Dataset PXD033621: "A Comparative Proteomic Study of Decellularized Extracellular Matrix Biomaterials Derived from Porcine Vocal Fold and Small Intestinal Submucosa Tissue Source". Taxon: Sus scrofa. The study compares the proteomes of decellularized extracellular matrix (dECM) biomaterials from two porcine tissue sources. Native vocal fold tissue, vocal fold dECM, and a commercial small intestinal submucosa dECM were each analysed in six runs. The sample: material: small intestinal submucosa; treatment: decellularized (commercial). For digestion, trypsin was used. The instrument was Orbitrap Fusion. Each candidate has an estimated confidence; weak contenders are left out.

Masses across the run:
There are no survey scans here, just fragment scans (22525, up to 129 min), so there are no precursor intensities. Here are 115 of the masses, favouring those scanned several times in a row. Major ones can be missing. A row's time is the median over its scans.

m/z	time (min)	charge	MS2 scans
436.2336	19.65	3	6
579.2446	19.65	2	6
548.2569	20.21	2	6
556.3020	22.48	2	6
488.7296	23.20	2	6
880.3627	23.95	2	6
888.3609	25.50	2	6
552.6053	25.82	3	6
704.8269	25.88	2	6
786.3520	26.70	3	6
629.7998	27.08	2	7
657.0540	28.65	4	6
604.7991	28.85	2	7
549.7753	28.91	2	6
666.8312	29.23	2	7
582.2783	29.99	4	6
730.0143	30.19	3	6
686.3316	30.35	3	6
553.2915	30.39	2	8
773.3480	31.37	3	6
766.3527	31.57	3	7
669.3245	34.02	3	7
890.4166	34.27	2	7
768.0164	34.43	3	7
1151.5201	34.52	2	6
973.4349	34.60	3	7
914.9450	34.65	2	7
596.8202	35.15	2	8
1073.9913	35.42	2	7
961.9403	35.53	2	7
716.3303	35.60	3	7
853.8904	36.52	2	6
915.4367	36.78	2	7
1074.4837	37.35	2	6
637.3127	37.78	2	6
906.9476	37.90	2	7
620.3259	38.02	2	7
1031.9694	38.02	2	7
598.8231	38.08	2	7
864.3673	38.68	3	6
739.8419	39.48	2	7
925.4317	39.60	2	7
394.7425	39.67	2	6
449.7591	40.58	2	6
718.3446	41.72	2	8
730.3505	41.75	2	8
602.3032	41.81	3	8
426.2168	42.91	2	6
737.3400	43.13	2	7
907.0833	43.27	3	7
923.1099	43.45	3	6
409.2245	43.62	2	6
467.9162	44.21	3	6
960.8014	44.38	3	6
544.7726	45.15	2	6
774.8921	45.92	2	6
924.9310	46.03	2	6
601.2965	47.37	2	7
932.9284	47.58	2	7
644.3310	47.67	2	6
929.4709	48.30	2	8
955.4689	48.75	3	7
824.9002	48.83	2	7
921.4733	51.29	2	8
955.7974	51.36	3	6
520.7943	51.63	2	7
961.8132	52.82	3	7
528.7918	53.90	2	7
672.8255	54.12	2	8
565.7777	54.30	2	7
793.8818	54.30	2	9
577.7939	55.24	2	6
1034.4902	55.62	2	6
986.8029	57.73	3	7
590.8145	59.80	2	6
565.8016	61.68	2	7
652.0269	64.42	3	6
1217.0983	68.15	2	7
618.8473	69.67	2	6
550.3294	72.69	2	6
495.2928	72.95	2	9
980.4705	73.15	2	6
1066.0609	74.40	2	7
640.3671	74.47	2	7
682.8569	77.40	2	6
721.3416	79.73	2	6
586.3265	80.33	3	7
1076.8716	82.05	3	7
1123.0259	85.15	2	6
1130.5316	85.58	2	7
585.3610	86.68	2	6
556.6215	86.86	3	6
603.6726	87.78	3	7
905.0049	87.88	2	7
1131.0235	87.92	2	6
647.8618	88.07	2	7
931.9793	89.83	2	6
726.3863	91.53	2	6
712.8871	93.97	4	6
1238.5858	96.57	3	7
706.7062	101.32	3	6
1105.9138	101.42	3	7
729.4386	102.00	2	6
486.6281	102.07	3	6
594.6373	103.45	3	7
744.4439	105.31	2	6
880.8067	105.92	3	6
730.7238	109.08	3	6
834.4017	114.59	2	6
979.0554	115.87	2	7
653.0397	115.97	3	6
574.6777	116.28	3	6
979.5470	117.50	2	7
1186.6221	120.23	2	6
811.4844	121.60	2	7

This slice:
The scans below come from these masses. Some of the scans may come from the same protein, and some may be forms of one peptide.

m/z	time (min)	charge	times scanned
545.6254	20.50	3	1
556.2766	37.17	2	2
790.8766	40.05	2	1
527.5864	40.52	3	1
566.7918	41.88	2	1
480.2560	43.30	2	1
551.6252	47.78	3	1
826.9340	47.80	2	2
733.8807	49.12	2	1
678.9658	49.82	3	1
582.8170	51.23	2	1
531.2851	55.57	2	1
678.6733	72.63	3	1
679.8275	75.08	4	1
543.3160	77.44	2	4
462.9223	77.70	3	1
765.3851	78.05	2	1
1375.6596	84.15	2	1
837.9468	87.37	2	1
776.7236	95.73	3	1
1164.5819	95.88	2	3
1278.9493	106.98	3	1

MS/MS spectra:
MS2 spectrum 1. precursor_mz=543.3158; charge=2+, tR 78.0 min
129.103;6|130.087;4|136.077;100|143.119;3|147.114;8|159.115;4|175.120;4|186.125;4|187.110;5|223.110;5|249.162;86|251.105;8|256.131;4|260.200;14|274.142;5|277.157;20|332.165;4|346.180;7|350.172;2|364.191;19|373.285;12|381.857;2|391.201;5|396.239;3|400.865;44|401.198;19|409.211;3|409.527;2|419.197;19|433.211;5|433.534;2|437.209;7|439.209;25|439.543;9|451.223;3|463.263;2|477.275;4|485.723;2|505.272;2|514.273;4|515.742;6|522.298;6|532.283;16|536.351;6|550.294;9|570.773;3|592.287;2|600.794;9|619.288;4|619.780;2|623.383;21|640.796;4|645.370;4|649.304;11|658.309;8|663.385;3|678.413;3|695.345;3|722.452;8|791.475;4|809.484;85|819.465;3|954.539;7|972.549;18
Fragment ions: 147.114 [y1], 260.200 [y2], 373.285 [y3], 536.351 [y4], 623.383 [y5], 722.452 [y6], 809.484 [y7], 972.549 [y8], 277.157 [b2], 364.191 [b3], 463.263 [b4], 550.294 [b5], 129.103 [y1-H2O], 130.087 [y1-NH3], 791.475 [y7-H2O], 396.239 [y7-H2O 2+], 954.539 [y8-H2O], 346.180 [b3-H2O], 532.283 [b5-H2O], 695.345 [b6-H2O], 249.162 [a2], 522.298 [a5], 159.115 [int SV-CO], 187.110 [int SV], 223.110 [int YS-CO], 251.105 [int YS], 256.131 [int SVS-H2O], 274.142 [int SVS], 332.165 [int YSV-H2O], 350.172 [int YSV], 437.209 [int YSVS], 477.275 [int SYLL], 136.077 [Y immonium]
Interpretation: LYSVSYLLK
Est. probability: 99%
Source protein: Filamin-A isoform 2 (A0A480RY97)

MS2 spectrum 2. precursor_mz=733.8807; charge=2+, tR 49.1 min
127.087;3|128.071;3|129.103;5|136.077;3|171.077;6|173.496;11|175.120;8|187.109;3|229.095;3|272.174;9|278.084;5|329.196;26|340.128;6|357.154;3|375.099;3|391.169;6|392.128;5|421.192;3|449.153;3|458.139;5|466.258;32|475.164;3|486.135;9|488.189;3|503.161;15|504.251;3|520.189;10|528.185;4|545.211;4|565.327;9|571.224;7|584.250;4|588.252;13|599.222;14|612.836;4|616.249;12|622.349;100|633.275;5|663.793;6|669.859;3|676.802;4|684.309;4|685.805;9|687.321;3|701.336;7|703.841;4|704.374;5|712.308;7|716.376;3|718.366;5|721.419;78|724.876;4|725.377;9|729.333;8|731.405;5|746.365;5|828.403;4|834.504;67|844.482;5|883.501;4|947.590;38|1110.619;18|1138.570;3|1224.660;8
Fragment ions: 175.120 [y1], 272.174 [y2], 329.196 [y3], 466.258 [y4], 565.327 [y5], 622.349 [y6], 721.419 [y7], 834.504 [y8], 947.590 [y9], 1110.619 [y10], 1224.660 [y11], 612.836 [y11 2+], 669.859 [y12 2+], 357.154 [b4], 520.189 [b5], 633.275 [b6], 746.365 [b7], 1138.570 [b11], 340.128 [b4-NH3], 503.161 [b5-NH3], 616.249 [b6-NH3], 729.333 [b7-NH3], 828.403 [b8-NH3], 718.366 [a7], 724.876 [parent-H2O 2+], 725.377 [parent-NH3 2+], 229.095 [int NN], 278.084 [int NM(+31.99)], 391.169 [int NM(+31.99)L], 392.128 [int NNM(+31.99)], 449.153 [int GNNM(+31.99)], 504.251 [int NM(+31.99)LL]
Interpretation: AGNNM(+31.99)LLVGVHGPR
Est. probability: 90%
Source protein: Filamin-A isoform 2 (A0A480RY97)

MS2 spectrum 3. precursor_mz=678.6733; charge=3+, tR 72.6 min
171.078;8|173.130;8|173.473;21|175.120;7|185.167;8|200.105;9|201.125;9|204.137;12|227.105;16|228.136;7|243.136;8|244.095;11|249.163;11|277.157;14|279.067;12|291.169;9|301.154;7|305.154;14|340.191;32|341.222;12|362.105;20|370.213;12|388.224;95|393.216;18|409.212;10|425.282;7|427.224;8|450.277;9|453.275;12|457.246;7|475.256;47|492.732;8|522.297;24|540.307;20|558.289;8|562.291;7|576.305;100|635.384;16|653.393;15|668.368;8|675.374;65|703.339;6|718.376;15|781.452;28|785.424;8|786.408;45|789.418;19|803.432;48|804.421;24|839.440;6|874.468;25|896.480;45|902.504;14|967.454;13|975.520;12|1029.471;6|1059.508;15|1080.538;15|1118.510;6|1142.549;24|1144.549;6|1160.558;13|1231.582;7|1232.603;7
Fragment ions: 204.137 [y2], 291.169 [y3], 388.224 [y4], 475.256 [y5], 576.305 [y6], 675.374 [y7], 803.432 [y8], 874.468 [y9], 975.520 [y10], 340.191 [b3], 453.275 [b4], 540.307 [b5], 653.393 [b6], 781.452 [b7], 896.480 [b8], 1059.508 [b9], 1160.558 [b10], 370.213 [y4-H2O], 457.246 [y5-H2O], 558.289 [y6-H2O], 785.424 [y8-H2O], 786.408 [y8-NH3], 393.216 [y8-H2O 2+], 522.297 [b5-H2O], 635.384 [b6-H2O], 1142.549 [b10-H2O], 425.282 [a4], 173.130 [int IS-CO], 200.105 [int AQ], 201.125 [int IS], 227.105 [int PE], 228.136 [int QV], 243.136 [int EI], 244.095 [int QD], 279.067 [int DM(+31.99)], 301.154 [int TAQ], 427.224 [int PEIS], 668.368 [int PEISIQ]
Interpretation: IPEISIQDM(+31.99)TAQVTSPSGK
Est. probability: 90%
Source protein: Filamin-A isoform 2 (A0A480RY97)

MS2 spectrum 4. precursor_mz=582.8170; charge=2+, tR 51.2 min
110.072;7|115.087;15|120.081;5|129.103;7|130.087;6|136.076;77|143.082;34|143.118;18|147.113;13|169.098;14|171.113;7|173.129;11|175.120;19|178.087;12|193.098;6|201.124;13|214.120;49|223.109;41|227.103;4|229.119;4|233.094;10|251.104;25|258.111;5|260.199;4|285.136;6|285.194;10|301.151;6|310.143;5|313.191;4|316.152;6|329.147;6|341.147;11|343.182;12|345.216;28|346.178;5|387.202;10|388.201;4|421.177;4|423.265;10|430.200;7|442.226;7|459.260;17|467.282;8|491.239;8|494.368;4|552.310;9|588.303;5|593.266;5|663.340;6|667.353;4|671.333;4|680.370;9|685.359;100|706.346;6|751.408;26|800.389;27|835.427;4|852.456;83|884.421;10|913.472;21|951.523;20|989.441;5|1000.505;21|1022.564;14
Fragment ions: 147.113 [y1], 260.199 [y2], 423.265 [y3], 552.310 [y4], 680.370 [y5], 751.408 [y6], 852.456 [y7], 951.523 [y8], 1022.564 [y9], 143.082 [b2], 214.120 [b3], 313.191 [b4], 129.103 [y1-H2O], 130.087 [y1-NH3], 663.340 [y5-NH3], 835.427 [y7-NH3], 115.087 [a2], 285.194 [a4], 143.118 [int AV-CO], 171.113 [int AV], 173.129 [int VT-CO], 201.124 [int VT], 258.111 [int QE], 301.151 [int TAQ], 329.147 [int AQE], 421.177 [int QEY], 430.200 [int TAQE], 136.076 [Y immonium]
Interpretation: AAAVTAQEYLK
Est. probability: 99%
Source protein: Villin-1 (VIL1, Q29261)
Probable co-eluting peptide: YSLDPENPTK [z=2] - 251.104 [b2], 345.216 [y3], 459.260 [y4], 588.303 [y5], 685.359 [y6], 800.389 [y7], 913.472 [y8], 1000.505 [y9]

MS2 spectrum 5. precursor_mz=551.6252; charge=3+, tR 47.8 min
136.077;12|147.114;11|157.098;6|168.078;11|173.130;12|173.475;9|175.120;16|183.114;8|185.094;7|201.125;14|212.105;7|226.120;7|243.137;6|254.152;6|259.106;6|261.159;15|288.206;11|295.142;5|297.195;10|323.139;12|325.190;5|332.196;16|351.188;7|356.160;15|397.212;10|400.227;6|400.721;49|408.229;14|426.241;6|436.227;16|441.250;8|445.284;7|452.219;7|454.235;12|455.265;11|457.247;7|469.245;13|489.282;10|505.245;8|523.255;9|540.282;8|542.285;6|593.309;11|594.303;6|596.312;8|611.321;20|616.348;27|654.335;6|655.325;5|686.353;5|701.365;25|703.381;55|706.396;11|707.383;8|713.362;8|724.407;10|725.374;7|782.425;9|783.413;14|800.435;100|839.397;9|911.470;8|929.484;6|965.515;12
Fragment ions: 147.114 [y1], 261.159 [y2], 332.196 [y3], 445.284 [y4], 616.348 [y6], 703.381 [y7], 800.435 [y8], 400.721 [y8 2+], 929.484 [y9], 201.125 [b2], 400.227 [b4], 457.247 [b5], 611.321 [b7], 724.407 [b8], 686.353 [y7-NH3], 782.425 [y8-H2O], 783.413 [y8-NH3], 911.470 [y9-H2O], 183.114 [b2-H2O], 254.152 [b3-H2O], 593.309 [b7-H2O], 706.396 [b8-H2O], 707.383 [b8-NH3], 173.130 [a2], 157.098 [int PS-CO], 185.094 [int PS], 212.105 [int GPG], 243.137 [int LE], 259.106 [int SGN], 325.190 [int GPGL], 356.160 [int PSGN], 397.212 [int PGLE], 469.245 [int PSGNI], 540.282 [int PSGNIA]
Interpretation: VTAQGPGLEPSGNIANK
Est. probability: 99%
Source protein: Filamin-A isoform 2 (A0A480RY97)

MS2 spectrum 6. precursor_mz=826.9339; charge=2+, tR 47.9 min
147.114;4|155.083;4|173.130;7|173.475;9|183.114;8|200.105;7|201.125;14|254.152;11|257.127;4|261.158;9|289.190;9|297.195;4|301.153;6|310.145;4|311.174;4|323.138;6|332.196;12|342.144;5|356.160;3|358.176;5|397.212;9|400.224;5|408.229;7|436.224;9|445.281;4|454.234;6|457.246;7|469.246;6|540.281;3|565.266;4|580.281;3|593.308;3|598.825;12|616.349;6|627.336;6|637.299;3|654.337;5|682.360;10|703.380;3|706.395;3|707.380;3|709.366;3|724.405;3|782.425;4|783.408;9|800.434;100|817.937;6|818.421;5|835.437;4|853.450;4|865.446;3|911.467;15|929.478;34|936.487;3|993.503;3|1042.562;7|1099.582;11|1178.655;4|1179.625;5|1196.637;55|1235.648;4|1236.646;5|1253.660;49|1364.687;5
Same neutral mass as scan 5, in a different charge state and at about the same time. The peaks in common include that scan's y1, y2, y3, y4, y6, y7, y8 and y9.
Fragment ions: 147.114 [y1], 261.158 [y2], 332.196 [y3], 445.281 [y4], 616.349 [y6], 703.380 [y7], 800.434 [y8], 929.478 [y9], 1042.562 [y10], 1099.582 [y11], 1196.637 [y12], 598.825 [y12 2+], 1253.660 [y13], 627.336 [y13 2+], 201.125 [b2], 400.224 [b4], 457.246 [b5], 724.405 [b8], 853.450 [b9], 782.425 [y8-H2O], 783.408 [y8-NH3], 911.467 [y9-H2O], 1235.648 [y13-H2O], 1364.687 [y14-NH3], 682.360 [y14-H2O 2+], 183.114 [b2-H2O], 254.152 [b3-H2O], 593.308 [b7-H2O], 706.395 [b8-H2O], 707.380 [b8-NH3], 835.437 [b9-H2O], 173.130 [a2], 817.937 [parent-H2O 2+], 818.421 [parent-NH3 2+], 155.083 [int GP], 200.105 [int AQ], 257.127 [int AQG], 301.153 [int TAQ], 356.160 [int PSGN], 358.176 [int TAQG], 397.212 [int PGLE], 469.246 [int PSGNI], 540.281 [int PSGNIA], 1236.646 [y13-H2O M+1]
Interpretation: VTAQGPGLEPSGNIANK
Est. probability: 99%
Source protein: Filamin-A isoform 2 (A0A480RY97)

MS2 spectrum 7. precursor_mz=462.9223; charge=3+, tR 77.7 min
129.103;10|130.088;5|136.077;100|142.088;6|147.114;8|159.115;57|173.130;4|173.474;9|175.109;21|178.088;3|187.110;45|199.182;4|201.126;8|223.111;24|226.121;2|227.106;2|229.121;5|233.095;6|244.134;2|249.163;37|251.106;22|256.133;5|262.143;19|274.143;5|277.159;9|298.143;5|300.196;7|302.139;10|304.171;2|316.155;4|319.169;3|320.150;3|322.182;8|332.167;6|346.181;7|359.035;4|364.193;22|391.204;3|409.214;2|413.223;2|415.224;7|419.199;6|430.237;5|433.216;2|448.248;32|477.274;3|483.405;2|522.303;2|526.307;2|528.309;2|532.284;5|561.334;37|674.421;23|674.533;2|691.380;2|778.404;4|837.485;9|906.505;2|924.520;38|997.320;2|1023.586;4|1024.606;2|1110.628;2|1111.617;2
Against scan 1, this peptide measures about 301.13 Da heavier. Shared peaks include scan 1's b2, b3 and y1. Moved by the same mass: scan 1's y2 to 561.334 (y4 here), y3 to 674.421 (y5 here), y4 to 837.485 (y6 here), y5 to 924.520 (y7 here), y6 to 1023.586 (y8 here).
Fragment ions: 147.114 [y1], 262.143 [y2], 448.248 [y3], 561.334 [y4], 674.421 [y5], 837.485 [y6], 924.520 [y7], 1023.586 [y8], 1110.628 [y9], 277.159 [b2], 364.193 [b3], 129.103 [y1-H2O], 130.088 [y1-NH3], 244.134 [y2-H2O], 430.237 [y3-H2O], 906.505 [y7-H2O], 346.181 [b3-H2O], 532.284 [b5-H2O], 249.163 [a2], 159.115 [int SV-CO], 187.110 [int SV], 223.111 [int YS-CO], 233.095 [int YS-H2O], 251.106 [int YS], 256.133 [int SVS-H2O], 274.143 [int SVS], 300.196 [int LK(+58.01)], 302.139 [int K(+58.01)D], 415.224 [int LK(+58.01)D], 528.309 [int LLK(+58.01)D], 136.077 [Y immonium]
Interpretation: LYSVSYLLK(+58.01)DK
Est. probability: 75%
Source protein: Filamin-A isoform 2 (A0A480RY97), if the peptide is right

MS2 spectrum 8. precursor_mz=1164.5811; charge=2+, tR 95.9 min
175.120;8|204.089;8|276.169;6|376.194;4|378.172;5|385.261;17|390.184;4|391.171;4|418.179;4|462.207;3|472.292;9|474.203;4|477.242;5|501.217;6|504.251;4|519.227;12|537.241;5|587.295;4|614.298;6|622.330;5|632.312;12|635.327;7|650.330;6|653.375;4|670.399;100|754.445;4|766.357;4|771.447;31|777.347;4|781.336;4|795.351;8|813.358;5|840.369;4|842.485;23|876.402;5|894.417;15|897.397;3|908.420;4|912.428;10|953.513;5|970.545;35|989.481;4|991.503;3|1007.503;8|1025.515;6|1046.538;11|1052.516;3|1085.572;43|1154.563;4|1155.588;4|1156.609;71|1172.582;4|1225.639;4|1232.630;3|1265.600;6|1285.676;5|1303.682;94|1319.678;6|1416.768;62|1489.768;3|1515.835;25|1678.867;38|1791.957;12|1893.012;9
Fragment ions: 175.120 [y1], 385.261 [y3], 472.292 [y4], 670.399 [y6], 771.447 [y7], 842.485 [y8], 970.545 [y9], 1085.572 [y10], 1156.609 [y11], 1303.682 [y12], 1416.768 [y13], 1515.835 [y14], 1678.867 [y15], 1791.957 [y16], 1893.012 [y17], 537.241 [b6], 650.330 [b7], 813.358 [b8], 912.428 [b9], 1025.515 [b10], 1172.582 [b11], 653.375 [y6-NH3], 953.513 [y9-NH3], 1285.676 [y12-H2O], 418.179 [b5-H2O], 519.227 [b6-H2O], 632.312 [b7-H2O], 795.351 [b8-H2O], 894.417 [b9-H2O], 1007.503 [b10-H2O], 1154.563 [b11-H2O], 622.330 [a7], 1155.588 [parent-H2O 2+], 376.194 [int IM(+31.99)V], 378.172 [int TIM(+31.99)], 462.207 [int FADQ], 477.242 [int TIM(+31.99)V]
Interpretation: GAGSYTIM(+31.99)VLFADQATPTSPIR
Est. probability: 90%
Source protein: Filamin-A isoform 2 (A0A480RY97)

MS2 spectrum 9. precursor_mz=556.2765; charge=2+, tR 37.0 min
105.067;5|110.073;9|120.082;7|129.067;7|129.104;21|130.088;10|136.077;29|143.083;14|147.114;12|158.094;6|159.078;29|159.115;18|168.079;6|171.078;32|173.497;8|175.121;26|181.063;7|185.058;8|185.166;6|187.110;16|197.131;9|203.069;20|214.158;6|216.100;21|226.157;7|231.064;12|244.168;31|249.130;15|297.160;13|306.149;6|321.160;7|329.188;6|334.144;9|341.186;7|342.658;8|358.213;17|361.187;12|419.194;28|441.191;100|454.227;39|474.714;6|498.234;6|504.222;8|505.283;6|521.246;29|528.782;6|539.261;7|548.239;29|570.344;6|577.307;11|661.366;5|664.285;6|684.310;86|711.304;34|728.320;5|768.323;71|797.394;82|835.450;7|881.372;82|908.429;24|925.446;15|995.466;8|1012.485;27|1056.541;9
Fragment ions: 147.114 [y1], 244.168 [y2], 358.213 [y3], 521.246 [y4], 684.310 [y5], 342.658 [y5 2+], 797.394 [y6], 925.446 [y7], 1012.485 [y8], 187.110 [b2], 129.104 [y1-H2O], 130.088 [y1-NH3], 226.157 [y2-H2O], 341.186 [y3-NH3], 504.222 [y4-NH3], 334.144 [y5-NH3 2+], 908.429 [y7-NH3], 995.466 [y8-NH3], 498.234 [y8-NH3 2+], 297.160 [b3-H2O], 159.115 [a2], 329.188 [int SQL], 136.077 [Y immonium]
Interpretation: VSQLYM(+31.99)NPK
Est. probability: 90%
Source protein: Alpha-1,4 glucan phosphorylase (A0A4X1SEW9)

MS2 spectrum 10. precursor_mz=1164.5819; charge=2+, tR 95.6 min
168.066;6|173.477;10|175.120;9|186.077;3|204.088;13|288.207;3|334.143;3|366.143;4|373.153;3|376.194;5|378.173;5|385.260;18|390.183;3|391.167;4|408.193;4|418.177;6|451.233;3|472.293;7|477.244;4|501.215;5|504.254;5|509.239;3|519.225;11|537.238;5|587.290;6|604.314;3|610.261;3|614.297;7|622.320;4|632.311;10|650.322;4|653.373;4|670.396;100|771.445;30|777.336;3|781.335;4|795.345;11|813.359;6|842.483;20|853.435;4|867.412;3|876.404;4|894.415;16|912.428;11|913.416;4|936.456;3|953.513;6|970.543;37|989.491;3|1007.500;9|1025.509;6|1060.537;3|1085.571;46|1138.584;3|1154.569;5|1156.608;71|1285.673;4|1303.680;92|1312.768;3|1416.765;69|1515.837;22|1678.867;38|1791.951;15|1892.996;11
Same precursor as scan 8 and at about the same time. The peaks in common include that scan's y10, y11, y12, y13, y14, y15, y16 and y17.
Fragment ions: 175.120 [y1], 288.207 [y2], 385.260 [y3], 472.293 [y4], 670.396 [y6], 771.445 [y7], 842.483 [y8], 970.543 [y9], 1085.571 [y10], 1156.608 [y11], 1303.680 [y12], 1416.765 [y13], 1515.837 [y14], 1678.867 [y15], 1791.951 [y16], 1892.996 [y17], 537.238 [b6], 650.322 [b7], 813.359 [b8], 912.428 [b9], 1025.509 [b10], 653.373 [y6-NH3], 953.513 [y9-NH3], 1285.673 [y12-H2O], 418.177 [b5-H2O], 519.225 [b6-H2O], 632.311 [b7-H2O], 795.345 [b8-H2O], 894.415 [b9-H2O], 1007.500 [b10-H2O], 1154.569 [b11-H2O], 509.239 [a6], 334.143 [int FAD], 376.194 [int IM(+31.99)V], 378.173 [int TIM(+31.99)], 477.244 [int TIM(+31.99)V]
Interpretation: GAGSYTIM(+31.99)VLFADQATPTSPIR
Est. probability: 90%
Source protein: Filamin-A isoform 2 (A0A480RY97)

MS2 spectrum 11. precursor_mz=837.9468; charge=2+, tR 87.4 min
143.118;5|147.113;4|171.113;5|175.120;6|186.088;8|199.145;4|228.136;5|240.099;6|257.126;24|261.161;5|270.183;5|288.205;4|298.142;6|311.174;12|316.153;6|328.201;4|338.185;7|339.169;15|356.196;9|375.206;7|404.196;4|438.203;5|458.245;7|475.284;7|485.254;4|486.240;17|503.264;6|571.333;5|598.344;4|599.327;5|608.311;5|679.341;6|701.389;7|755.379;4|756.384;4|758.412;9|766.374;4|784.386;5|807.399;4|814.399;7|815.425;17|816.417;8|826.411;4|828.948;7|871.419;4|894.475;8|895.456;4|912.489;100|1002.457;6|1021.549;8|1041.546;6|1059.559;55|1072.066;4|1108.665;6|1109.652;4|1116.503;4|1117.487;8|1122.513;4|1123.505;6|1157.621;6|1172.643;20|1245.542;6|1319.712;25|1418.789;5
Fragment ions: 147.113 [y1], 475.284 [y5], 701.389 [y7], 758.412 [y8], 815.425 [y9], 912.489 [y10], 1059.559 [y11], 1172.643 [y12], 1319.712 [y13], 1418.789 [y14], 186.088 [b2], 257.126 [b3], 356.196 [b4], 503.264 [b5], 894.475 [y10-H2O], 895.456 [y10-NH3], 1041.546 [y11-H2O], 240.099 [b3-NH3], 338.185 [b4-H2O], 339.169 [b4-NH3], 485.254 [b5-H2O], 486.240 [b5-NH3], 598.344 [b6-H2O], 599.327 [b6-NH3], 328.201 [a4], 828.948 [parent-H2O 2+], 143.118 [int AV-CO], 171.113 [int AV], 228.136 [int GAV], 261.161 [int FI], 375.206 [int GAVF], 438.203 [int PGGPE]
Interpretation: QGAVFIFPGGPEGLASK
Est. probability: 99%
Source protein: Integrin alpha-5 (A0A481ARM8)

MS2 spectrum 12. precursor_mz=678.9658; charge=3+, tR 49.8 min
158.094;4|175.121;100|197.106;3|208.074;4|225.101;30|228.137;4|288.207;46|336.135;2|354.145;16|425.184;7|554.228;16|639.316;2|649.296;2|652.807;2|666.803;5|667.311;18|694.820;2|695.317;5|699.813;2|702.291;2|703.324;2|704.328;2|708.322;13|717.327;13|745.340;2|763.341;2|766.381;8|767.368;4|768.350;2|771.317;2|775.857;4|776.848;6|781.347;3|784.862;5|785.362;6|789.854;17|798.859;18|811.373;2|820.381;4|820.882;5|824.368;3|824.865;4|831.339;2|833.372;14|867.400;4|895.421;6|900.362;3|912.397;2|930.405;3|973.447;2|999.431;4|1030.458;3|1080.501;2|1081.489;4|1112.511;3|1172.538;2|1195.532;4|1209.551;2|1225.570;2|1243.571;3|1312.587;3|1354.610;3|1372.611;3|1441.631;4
Fragment ions: 175.121 [y1], 288.207 [y2], 225.101 [b2], 354.145 [b3], 425.184 [b4], 554.228 [b5], 667.311 [b6], 766.381 [b7], 895.421 [b8], 1081.489 [b10], 1195.532 [b11], 666.803 [b12 2+], 717.327 [b13 2+], 798.859 [b14 2+], 158.094 [y1-NH3], 336.135 [b3-H2O], 649.296 [b6-H2O], 708.322 [b13-H2O 2+], 789.854 [b14-H2O 2+], 197.106 [a2], 639.316 [a6]
Interpretation: SHEAEIVEGENHTYC(+47.98)IR
Est. probability: 85%
Source protein: Filamin-A isoform 2 (A0A480RY97)

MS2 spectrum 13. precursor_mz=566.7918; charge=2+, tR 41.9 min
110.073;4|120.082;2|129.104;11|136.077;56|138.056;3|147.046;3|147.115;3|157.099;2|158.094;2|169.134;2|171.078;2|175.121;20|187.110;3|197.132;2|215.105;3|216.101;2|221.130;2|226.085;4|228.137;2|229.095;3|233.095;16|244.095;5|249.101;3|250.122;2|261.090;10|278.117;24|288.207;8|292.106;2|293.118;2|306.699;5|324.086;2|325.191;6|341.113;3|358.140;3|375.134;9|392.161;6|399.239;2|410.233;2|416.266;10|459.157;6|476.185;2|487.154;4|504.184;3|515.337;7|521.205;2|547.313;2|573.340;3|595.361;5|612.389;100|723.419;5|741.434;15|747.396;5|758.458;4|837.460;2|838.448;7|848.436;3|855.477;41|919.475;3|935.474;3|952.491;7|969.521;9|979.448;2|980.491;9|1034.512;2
Fragment ions: 175.121 [y1], 288.207 [y2], 416.266 [y3], 515.337 [y4], 612.389 [y5], 306.699 [y5 2+], 741.434 [y6], 855.477 [y7], 969.521 [y8], 278.117 [b2], 392.161 [b3], 521.205 [b4], 158.094 [y1-NH3], 399.239 [y3-NH3], 595.361 [y5-NH3], 723.419 [y6-H2O], 837.460 [y7-H2O], 838.448 [y7-NH3], 952.491 [y8-NH3], 261.090 [b2-NH3], 375.134 [b3-NH3], 250.122 [a2], 169.134 [int PV-CO], 197.132 [int PV], 216.101 [int NE-CO], 226.085 [int NE-H2O], 228.137 [int VQ], 229.095 [int NN], 244.095 [int NE], 325.191 [int PVQ], 358.140 [int NNE], 136.077 [Y immonium]
Interpretation: YNNEPVQIR
Est. probability: 99%
Source protein: Villin-1 (VIL1, Q29261)

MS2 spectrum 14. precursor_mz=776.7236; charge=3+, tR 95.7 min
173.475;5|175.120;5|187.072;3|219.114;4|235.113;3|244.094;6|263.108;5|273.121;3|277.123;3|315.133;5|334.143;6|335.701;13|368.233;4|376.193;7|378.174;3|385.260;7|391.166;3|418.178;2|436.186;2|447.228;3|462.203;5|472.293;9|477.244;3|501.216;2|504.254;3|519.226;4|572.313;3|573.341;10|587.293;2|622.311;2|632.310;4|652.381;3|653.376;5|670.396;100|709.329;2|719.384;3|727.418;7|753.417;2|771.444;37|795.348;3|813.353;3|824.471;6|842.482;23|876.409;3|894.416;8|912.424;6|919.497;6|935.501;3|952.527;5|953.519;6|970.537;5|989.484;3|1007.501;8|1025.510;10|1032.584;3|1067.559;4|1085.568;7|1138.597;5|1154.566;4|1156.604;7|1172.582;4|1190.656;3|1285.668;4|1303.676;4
The same neutral mass as scan 10, at another charge and at about the same time. The peaks in common include that scan's y4, y6, y7, y8, y9, y10, y11 and y12.
Fragment ions: 175.120 [y1], 385.260 [y3], 472.293 [y4], 573.341 [y5], 670.396 [y6], 335.701 [y6 2+], 771.444 [y7], 842.482 [y8], 970.537 [y9], 1085.568 [y10], 1156.604 [y11], 1303.676 [y12], 273.121 [b4], 436.186 [b5], 813.353 [b8], 912.424 [b9], 1025.510 [b10], 1172.582 [b11], 368.233 [y3-NH3], 652.381 [y6-H2O], 824.471 [y8-H2O], 952.527 [y9-H2O], 953.519 [y9-NH3], 1067.559 [y10-H2O], 1138.597 [y11-H2O], 1285.668 [y12-H2O], 418.178 [b5-H2O], 519.226 [b6-H2O], 632.310 [b7-H2O], 795.348 [b8-H2O], 894.416 [b9-H2O], 1007.501 [b10-H2O], 1154.566 [b11-H2O], 187.072 [int AD], 219.114 [int FA], 235.113 [int M(+31.99)V-CO], 244.094 [int DQ], 263.108 [int M(+31.99)V], 277.123 [int IM(+31.99)], 315.133 [int ADQ], 334.143 [int FAD], 376.193 [int IM(+31.99)V], 378.174 [int TIM(+31.99)], 447.228 [int LFAD], 462.203 [int FADQ], 477.244 [int TIM(+31.99)V]
Interpretation: GAGSYTIM(+31.99)VLFADQATPTSPIR
Est. probability: 90%
Source protein: Filamin-A isoform 2 (A0A480RY97)

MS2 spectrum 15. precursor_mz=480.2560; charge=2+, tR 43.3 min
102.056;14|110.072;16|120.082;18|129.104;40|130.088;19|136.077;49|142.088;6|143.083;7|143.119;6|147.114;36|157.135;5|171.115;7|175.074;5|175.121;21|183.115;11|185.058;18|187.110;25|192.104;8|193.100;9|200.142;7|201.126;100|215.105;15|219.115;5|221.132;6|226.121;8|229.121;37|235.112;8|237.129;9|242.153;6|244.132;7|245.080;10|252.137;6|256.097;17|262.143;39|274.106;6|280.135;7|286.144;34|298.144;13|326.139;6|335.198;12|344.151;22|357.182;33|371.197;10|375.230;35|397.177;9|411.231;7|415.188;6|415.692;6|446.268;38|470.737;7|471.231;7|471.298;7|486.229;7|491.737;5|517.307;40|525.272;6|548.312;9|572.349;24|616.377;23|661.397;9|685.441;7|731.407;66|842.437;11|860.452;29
Fragment ions: 147.114 [y1], 262.143 [y2], 375.230 [y3], 446.268 [y4], 517.307 [y5], 616.377 [y6], 731.407 [y7], 860.452 [y8], 229.121 [b2], 344.151 [b3], 129.104 [y1-H2O], 130.088 [y1-NH3], 244.132 [y2-H2O], 842.437 [y8-H2O], 326.139 [b3-H2O], 201.126 [a2], 143.083 [int AA], 143.119 [int VA-CO], 171.115 [int VA], 187.110 [int DV-CO], 215.105 [int DV], 242.153 [int VAA], 245.080 [int ED], 286.144 [int DVA], 357.182 [int DVAA], 371.197 [int AALD], 415.188 [int EDVA], 102.056 [E immonium]
Interpretation: VEDVAALDK
Est. probability: 99%
Source protein: Alpha-1,4 glucan phosphorylase (A0A4X1SEW9)

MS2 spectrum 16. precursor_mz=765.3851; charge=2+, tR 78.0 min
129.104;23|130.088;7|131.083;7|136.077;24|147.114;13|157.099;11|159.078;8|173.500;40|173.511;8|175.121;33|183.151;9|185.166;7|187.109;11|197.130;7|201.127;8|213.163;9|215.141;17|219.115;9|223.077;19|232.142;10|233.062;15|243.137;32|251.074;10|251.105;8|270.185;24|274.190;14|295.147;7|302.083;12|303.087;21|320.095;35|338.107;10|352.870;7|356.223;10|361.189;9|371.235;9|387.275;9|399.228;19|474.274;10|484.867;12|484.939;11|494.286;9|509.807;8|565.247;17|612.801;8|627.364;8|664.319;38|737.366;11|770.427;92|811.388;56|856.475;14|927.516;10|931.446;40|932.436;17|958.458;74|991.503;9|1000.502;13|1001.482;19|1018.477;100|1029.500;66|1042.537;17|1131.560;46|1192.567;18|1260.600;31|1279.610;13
Fragment ions: 175.121 [y1], 232.142 [y2], 361.189 [y3], 474.274 [y4], 770.427 [y7], 931.446 [y8], 1018.477 [y9], 1131.560 [y10], 1260.600 [y11], 157.099 [b2], 270.185 [b3], 399.228 [b4], 129.104 [a2], 371.235 [a4], 356.223 [int LEL]
Interpretation: GVLELSC(+58.01)PQALEGR
Est. probability: 99%
Source protein: Integrin alpha-5 (A0A481ARM8)

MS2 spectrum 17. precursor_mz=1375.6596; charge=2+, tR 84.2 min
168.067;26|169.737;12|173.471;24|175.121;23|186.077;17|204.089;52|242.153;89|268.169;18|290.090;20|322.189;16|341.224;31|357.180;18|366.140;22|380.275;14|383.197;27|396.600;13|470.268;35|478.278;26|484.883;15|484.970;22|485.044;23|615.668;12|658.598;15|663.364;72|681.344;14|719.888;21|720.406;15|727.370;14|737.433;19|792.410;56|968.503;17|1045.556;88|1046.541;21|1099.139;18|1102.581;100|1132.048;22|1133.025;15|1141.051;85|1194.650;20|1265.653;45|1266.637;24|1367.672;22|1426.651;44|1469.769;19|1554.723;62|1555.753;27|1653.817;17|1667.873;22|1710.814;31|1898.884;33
Fragment ions: 175.121 [y1], 322.189 [y2], 478.278 [y4], 663.364 [y6], 792.410 [y7], 1045.556 [y10], 1102.581 [y11], 1265.653 [y12], 1426.651 [y13], 1554.723 [y14], 1653.817 [y15], 1710.814 [y16], 1898.884 [y18], 1141.051 [y22 2+], 242.153 [b2], 341.224 [b3], 470.268 [b4], 737.433 [b7], 1132.048 [y22-H2O 2+], 720.406 [b7-NH3], 268.169 [int PAV], 357.180 [int QVE], 383.197 [int PAVD]
Interpretation: LQVEPAVDTSGVQC(+58.01)YGPGVEGQGVFR
Est. probability: 99%
Source protein: Filamin-A isoform 2 (A0A480RY97)

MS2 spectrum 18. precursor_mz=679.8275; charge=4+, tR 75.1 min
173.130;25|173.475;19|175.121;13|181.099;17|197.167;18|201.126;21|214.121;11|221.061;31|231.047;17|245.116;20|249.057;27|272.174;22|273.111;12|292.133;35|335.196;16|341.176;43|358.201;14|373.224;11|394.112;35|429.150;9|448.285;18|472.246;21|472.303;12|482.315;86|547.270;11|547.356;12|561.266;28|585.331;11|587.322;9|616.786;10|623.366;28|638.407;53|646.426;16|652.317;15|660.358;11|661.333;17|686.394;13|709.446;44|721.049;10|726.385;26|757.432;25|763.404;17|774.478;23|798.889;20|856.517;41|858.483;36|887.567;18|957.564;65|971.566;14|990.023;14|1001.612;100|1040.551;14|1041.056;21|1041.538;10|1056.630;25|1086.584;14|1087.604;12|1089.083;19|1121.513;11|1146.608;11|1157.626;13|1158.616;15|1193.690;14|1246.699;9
Fragment ions: 175.121 [y1], 272.174 [y2], 482.315 [y4], 638.407 [y6], 709.446 [y7], 856.517 [y8], 957.564 [y9], 1056.630 [y10], 1193.690 [y11], 990.023 [y18 2+], 660.358 [y18 3+], 1040.551 [y19 2+], 1089.083 [y20 2+], 726.385 [y20 3+], 249.057 [b2], 757.432 [y14-NH3 2+], 231.047 [b2-H2O], 394.112 [b3-H2O], 221.061 [a2], 173.130 [int TV-CO], 201.126 [int TV], 292.133 [int YQ], 1041.056 [y19 2+ M+1]
Interpretation: C(+58.01)SYQPTM(+31.99)EGVHTVHVTFAGVPIPR
Est. probability: 75%
Source protein: Filamin-A isoform 2 (A0A480RY97), if the peptide is right

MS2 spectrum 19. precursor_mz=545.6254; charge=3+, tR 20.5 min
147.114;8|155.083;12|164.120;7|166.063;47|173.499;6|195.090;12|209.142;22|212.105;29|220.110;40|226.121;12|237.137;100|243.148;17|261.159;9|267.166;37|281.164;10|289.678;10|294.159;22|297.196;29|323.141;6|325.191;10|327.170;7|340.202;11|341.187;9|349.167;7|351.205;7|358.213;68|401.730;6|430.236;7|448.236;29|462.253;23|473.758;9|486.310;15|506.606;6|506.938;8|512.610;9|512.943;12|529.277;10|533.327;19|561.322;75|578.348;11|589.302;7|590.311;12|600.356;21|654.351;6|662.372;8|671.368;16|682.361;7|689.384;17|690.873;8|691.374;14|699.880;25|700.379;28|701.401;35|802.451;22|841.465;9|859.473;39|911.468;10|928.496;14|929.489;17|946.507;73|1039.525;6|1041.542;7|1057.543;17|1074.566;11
Fragment ions: 147.114 [y1], 261.159 [y2], 358.213 [y3], 486.310 [y4], 600.356 [y5], 701.401 [y6], 351.205 [y6 2+], 802.451 [y7], 401.730 [y7 2+], 859.473 [y8], 430.236 [y8 2+], 946.507 [y9], 473.758 [y9 2+], 1074.566 [y10], 671.368 [y13 2+], 699.880 [y14 2+], 512.610 [y15 3+], 237.137 [b2], 294.159 [b3], 448.236 [b5], 561.322 [b6], 281.164 [b6 2+], 689.384 [b7], 243.148 [y2-H2O], 340.202 [y3-H2O], 341.187 [y3-NH3], 841.465 [y8-H2O], 928.496 [y9-H2O], 929.489 [y9-NH3], 1057.543 [y10-NH3], 529.277 [y10-NH3 2+], 690.873 [y14-H2O 2+], 209.142 [a2], 533.327 [a6], 155.083 [int GP], 195.090 [int HG], 212.105 [int PN], 325.191 [int GPGL], 349.167 [int HGPG], 512.943 [y15 3+ M+1], 700.379 [y14 2+ M+1]
Interpretation: VHGPGLQSGTTNKPNK
Est. probability: 99%
Source protein: Filamin-A isoform 2 (A0A480RY97)

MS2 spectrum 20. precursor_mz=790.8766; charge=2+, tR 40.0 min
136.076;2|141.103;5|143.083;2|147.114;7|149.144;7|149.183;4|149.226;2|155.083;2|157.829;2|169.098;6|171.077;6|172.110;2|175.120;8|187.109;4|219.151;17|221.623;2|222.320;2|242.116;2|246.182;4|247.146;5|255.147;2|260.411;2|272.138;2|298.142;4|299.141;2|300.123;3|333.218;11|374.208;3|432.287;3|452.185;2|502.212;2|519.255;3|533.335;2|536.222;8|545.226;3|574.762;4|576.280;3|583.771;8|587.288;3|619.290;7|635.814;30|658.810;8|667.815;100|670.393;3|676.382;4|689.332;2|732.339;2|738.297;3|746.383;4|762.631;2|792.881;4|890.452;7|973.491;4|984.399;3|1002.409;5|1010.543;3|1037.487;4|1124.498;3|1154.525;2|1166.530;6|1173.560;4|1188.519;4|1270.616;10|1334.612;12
Fragment ions: 147.114 [y1], 246.182 [y2], 333.218 [y3], 432.287 [y4], 533.335 [y5], 670.393 [y6], 890.452 [y8], 1037.487 [y9], 519.255 [y9 2+], 1166.530 [y10], 583.771 [y10 2+], 619.290 [y11 2+], 1334.612 [y12], 667.815 [y12 2+], 247.146 [b2], 973.491 [y9-CH4SO], 574.762 [y10-H2O 2+], 587.288 [y11-CH4SO 2+], 1270.616 [y12-CH4SO], 635.814 [y12-CH4SO 2+], 658.810 [y12-H2O 2+], 219.151 [a2], 141.103 [int PA-CO], 169.098 [int PA], 187.109 [int VS], 298.142 [int PAE]
Interpretation: FVPAEM(+15.99)GM(+31.99)HTVSVK
Est. probability: 90%
Source protein: Filamin-A isoform 2 (A0A480RY97)

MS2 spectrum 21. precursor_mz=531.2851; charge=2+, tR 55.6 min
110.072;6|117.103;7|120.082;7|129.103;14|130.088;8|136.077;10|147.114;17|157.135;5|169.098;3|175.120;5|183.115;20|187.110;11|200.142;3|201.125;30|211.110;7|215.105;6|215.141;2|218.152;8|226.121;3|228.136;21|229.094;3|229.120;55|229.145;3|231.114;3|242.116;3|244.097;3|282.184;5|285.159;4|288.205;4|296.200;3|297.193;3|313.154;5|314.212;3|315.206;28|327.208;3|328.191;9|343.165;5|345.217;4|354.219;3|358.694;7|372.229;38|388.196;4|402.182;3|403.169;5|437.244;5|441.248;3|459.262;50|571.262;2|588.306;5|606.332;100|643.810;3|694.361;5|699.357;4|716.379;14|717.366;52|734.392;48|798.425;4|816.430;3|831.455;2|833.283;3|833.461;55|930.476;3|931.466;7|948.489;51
Fragment ions: 147.114 [y1], 218.152 [y2], 315.206 [y3], 372.229 [y4], 459.262 [y5], 606.332 [y6], 734.392 [y7], 833.461 [y8], 948.489 [y9], 229.120 [b2], 328.191 [b3], 129.103 [y1-H2O], 130.088 [y1-NH3], 200.142 [y2-H2O], 297.193 [y3-H2O], 354.219 [y4-H2O], 441.248 [y5-H2O], 716.379 [y7-H2O], 717.366 [y7-NH3], 358.694 [y7-H2O 2+], 816.430 [y8-NH3], 930.476 [y9-H2O], 931.466 [y9-NH3], 211.110 [b2-H2O], 201.125 [a2], 169.098 [int PA], 187.110 [int DV-CO], 215.105 [int DV], 226.121 [int GPA], 228.136 [int VQ], 242.116 [int SGP], 313.154 [int SGPA], 343.165 [int DVQ], 120.082 [F immonium]
Interpretation: LDVQFSGPAK
Est. probability: 99%
Source protein: Filamin-A isoform 2 (A0A480RY97)

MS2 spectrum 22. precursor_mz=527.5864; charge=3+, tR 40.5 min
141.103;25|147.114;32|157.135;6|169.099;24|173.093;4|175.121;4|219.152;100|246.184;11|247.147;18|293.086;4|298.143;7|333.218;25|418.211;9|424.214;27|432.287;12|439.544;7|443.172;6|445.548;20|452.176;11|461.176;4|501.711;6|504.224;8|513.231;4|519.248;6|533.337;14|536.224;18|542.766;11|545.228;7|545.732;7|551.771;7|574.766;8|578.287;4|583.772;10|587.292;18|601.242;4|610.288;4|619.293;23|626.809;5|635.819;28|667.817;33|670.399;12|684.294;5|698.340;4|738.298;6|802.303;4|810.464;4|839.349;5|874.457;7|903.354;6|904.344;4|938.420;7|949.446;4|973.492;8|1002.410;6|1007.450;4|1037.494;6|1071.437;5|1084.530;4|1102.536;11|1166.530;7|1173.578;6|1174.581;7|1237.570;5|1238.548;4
Same neutral mass as scan 20, in a different charge state and at about the same time. A modification may sit on another residue here, which would move the fragments between the two sites. Shared peaks include that scan's y5, y6, y9, y9 2+, y10, y10 2+, y11 2+ and y12 2+.
Fragment ions: 147.114 [y1], 246.184 [y2], 333.218 [y3], 432.287 [y4], 533.337 [y5], 670.399 [y6], 874.457 [y8], 1037.494 [y9], 519.248 [y9 2+], 1166.530 [y10], 583.772 [y10 2+], 1237.570 [y11], 619.293 [y11 2+], 667.817 [y12 2+], 445.548 [y12 3+], 247.147 [b2], 973.492 [y9-CH4SO], 1102.536 [y10-CH4SO], 551.771 [y10-CH4SO 2+], 574.766 [y10-H2O 2+], 1173.578 [y11-CH4SO], 587.292 [y11-CH4SO 2+], 610.288 [y11-H2O 2+], 635.819 [y12-CH4SO 2+], 219.152 [a2], 141.103 [int PA-CO], 169.099 [int PA], 293.086 [int EM(+31.99)], 298.143 [int PAE], 461.176 [int PAEM(+31.99)], 1174.581 [y11-CH4SO M+1]
Interpretation: FVPAEM(+31.99)GM(+15.99)HTVSVK
Est. probability: 90%
Source protein: Filamin-A isoform 2 (A0A480RY97)

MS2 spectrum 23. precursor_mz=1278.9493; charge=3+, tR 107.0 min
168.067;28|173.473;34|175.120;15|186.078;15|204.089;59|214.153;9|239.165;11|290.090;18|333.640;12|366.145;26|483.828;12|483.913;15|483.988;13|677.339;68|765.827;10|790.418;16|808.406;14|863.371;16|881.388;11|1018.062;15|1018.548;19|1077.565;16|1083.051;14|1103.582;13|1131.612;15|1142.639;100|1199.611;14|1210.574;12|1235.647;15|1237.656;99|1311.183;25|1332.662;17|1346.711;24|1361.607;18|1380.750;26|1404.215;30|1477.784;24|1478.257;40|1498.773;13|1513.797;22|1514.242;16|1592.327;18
Fragment ions: 175.120 [y1], 677.339 [y5], 790.418 [y6], 1142.639 [y10], 1380.750 [y12], 1018.062 [y18 2+], 1131.612 [y20 2+], 1237.656 [y22 2+], 1311.183 [y23 2+], 1346.711 [y24 2+], 1404.215 [y25 2+], 1592.327 [y29 2+], 881.388 [b10], 863.371 [b10-H2O], 1514.242 [b30-H2O 2+]
Interpretation: FGSSDSAGTAFDAFPDQVAIQLNDTHPALAIP(+15.99)ELM(+15.99)R
Est. probability: 40%
Source protein: Alpha-1,4 glucan phosphorylase (A0A4X1SEW9), if the peptide is right

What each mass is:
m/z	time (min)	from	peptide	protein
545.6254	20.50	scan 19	VHGPGLQSGTTNKPNK	Filamin-A isoform 2 (A0A480RY97)
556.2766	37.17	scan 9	VSQLYM(+31.99)NPK	Alpha-1,4 glucan phosphorylase (A0A4X1SEW9)
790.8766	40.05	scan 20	FVPAEM(+15.99)GM(+31.99)HTVSVK	Filamin-A isoform 2 (A0A480RY97)
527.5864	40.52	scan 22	FVPAEM(+31.99)GM(+15.99)HTVSVK	Filamin-A isoform 2 (A0A480RY97)
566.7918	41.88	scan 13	YNNEPVQIR	VIL1
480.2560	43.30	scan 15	VEDVAALDK	Alpha-1,4 glucan phosphorylase (A0A4X1SEW9)
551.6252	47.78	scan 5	VTAQGPGLEPSGNIANK	Filamin-A isoform 2 (A0A480RY97)
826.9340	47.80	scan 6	VTAQGPGLEPSGNIANK	Filamin-A isoform 2 (A0A480RY97)
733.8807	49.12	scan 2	AGNNM(+31.99)LLVGVHGPR	Filamin-A isoform 2 (A0A480RY97)
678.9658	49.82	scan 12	SHEAEIVEGENHTYC(+47.98)IR	Filamin-A isoform 2 (A0A480RY97)
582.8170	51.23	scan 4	AAAVTAQEYLK	VIL1
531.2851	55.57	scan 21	LDVQFSGPAK	Filamin-A isoform 2 (A0A480RY97)
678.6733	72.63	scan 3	IPEISIQDM(+31.99)TAQVTSPSGK	Filamin-A isoform 2 (A0A480RY97)
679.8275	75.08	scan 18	C(+58.01)SYQPTM(+31.99)EGVHTVHVTFAGVPIPR (uncertain)	Filamin-A isoform 2 (A0A480RY97), if the peptide is right
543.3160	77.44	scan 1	LYSVSYLLK	Filamin-A isoform 2 (A0A480RY97)
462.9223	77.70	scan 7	LYSVSYLLK(+58.01)DK (uncertain)	Filamin-A isoform 2 (A0A480RY97), if the peptide is right
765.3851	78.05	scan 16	GVLELSC(+58.01)PQALEGR	Integrin alpha-5 (A0A481ARM8)
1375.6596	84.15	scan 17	LQVEPAVDTSGVQC(+58.01)YGPGVEGQGVFR	Filamin-A isoform 2 (A0A480RY97)
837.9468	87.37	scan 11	QGAVFIFPGGPEGLASK	Integrin alpha-5 (A0A481ARM8)
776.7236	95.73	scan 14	GAGSYTIM(+31.99)VLFADQATPTSPIR	Filamin-A isoform 2 (A0A480RY97)
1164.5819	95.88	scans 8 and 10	GAGSYTIM(+31.99)VLFADQATPTSPIR	Filamin-A isoform 2 (A0A480RY97)
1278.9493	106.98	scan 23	FGSSDSAGTAFDAFPDQVAIQLNDTHPALAIP(+15.99)ELM(+15.99)R (only a guess)	Alpha-1,4 glucan phosphorylase (A0A4X1SEW9), if the peptide is right

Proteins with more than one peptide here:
- Scans 1, 2, 3, 5, 6, 8, 10, 12, 14, 17, 19, 20, 21 and 22: 10 peptides of Filamin-A isoform 2 (A0A480RY97). These scans cover residues 384-400, 842-863, 907-916, 1247-1272, 1360-1375, 2166-2215, 2585-2598 and 2613-2621 of its 2647 residues. Scans 7 and 18 may belong here too.
- Scans 4 and 13: 2 peptides of Villin-1 (VIL1, Q29261). These scans cover residues 470-478 and 673-683 of its 827 residues.
- Scans 9 and 15: 2 peptides of Alpha-1,4 glucan phosphorylase (A0A4X1SEW9). These scans cover residues 716-724 and 788-796 of its 888 residues. Scan 23 may belong here too.
- Scans 11 and 16: 2 peptides of Integrin alpha-5 (A0A481ARM8). These scans cover residues 477-493 and 898-911 of its 1106 residues.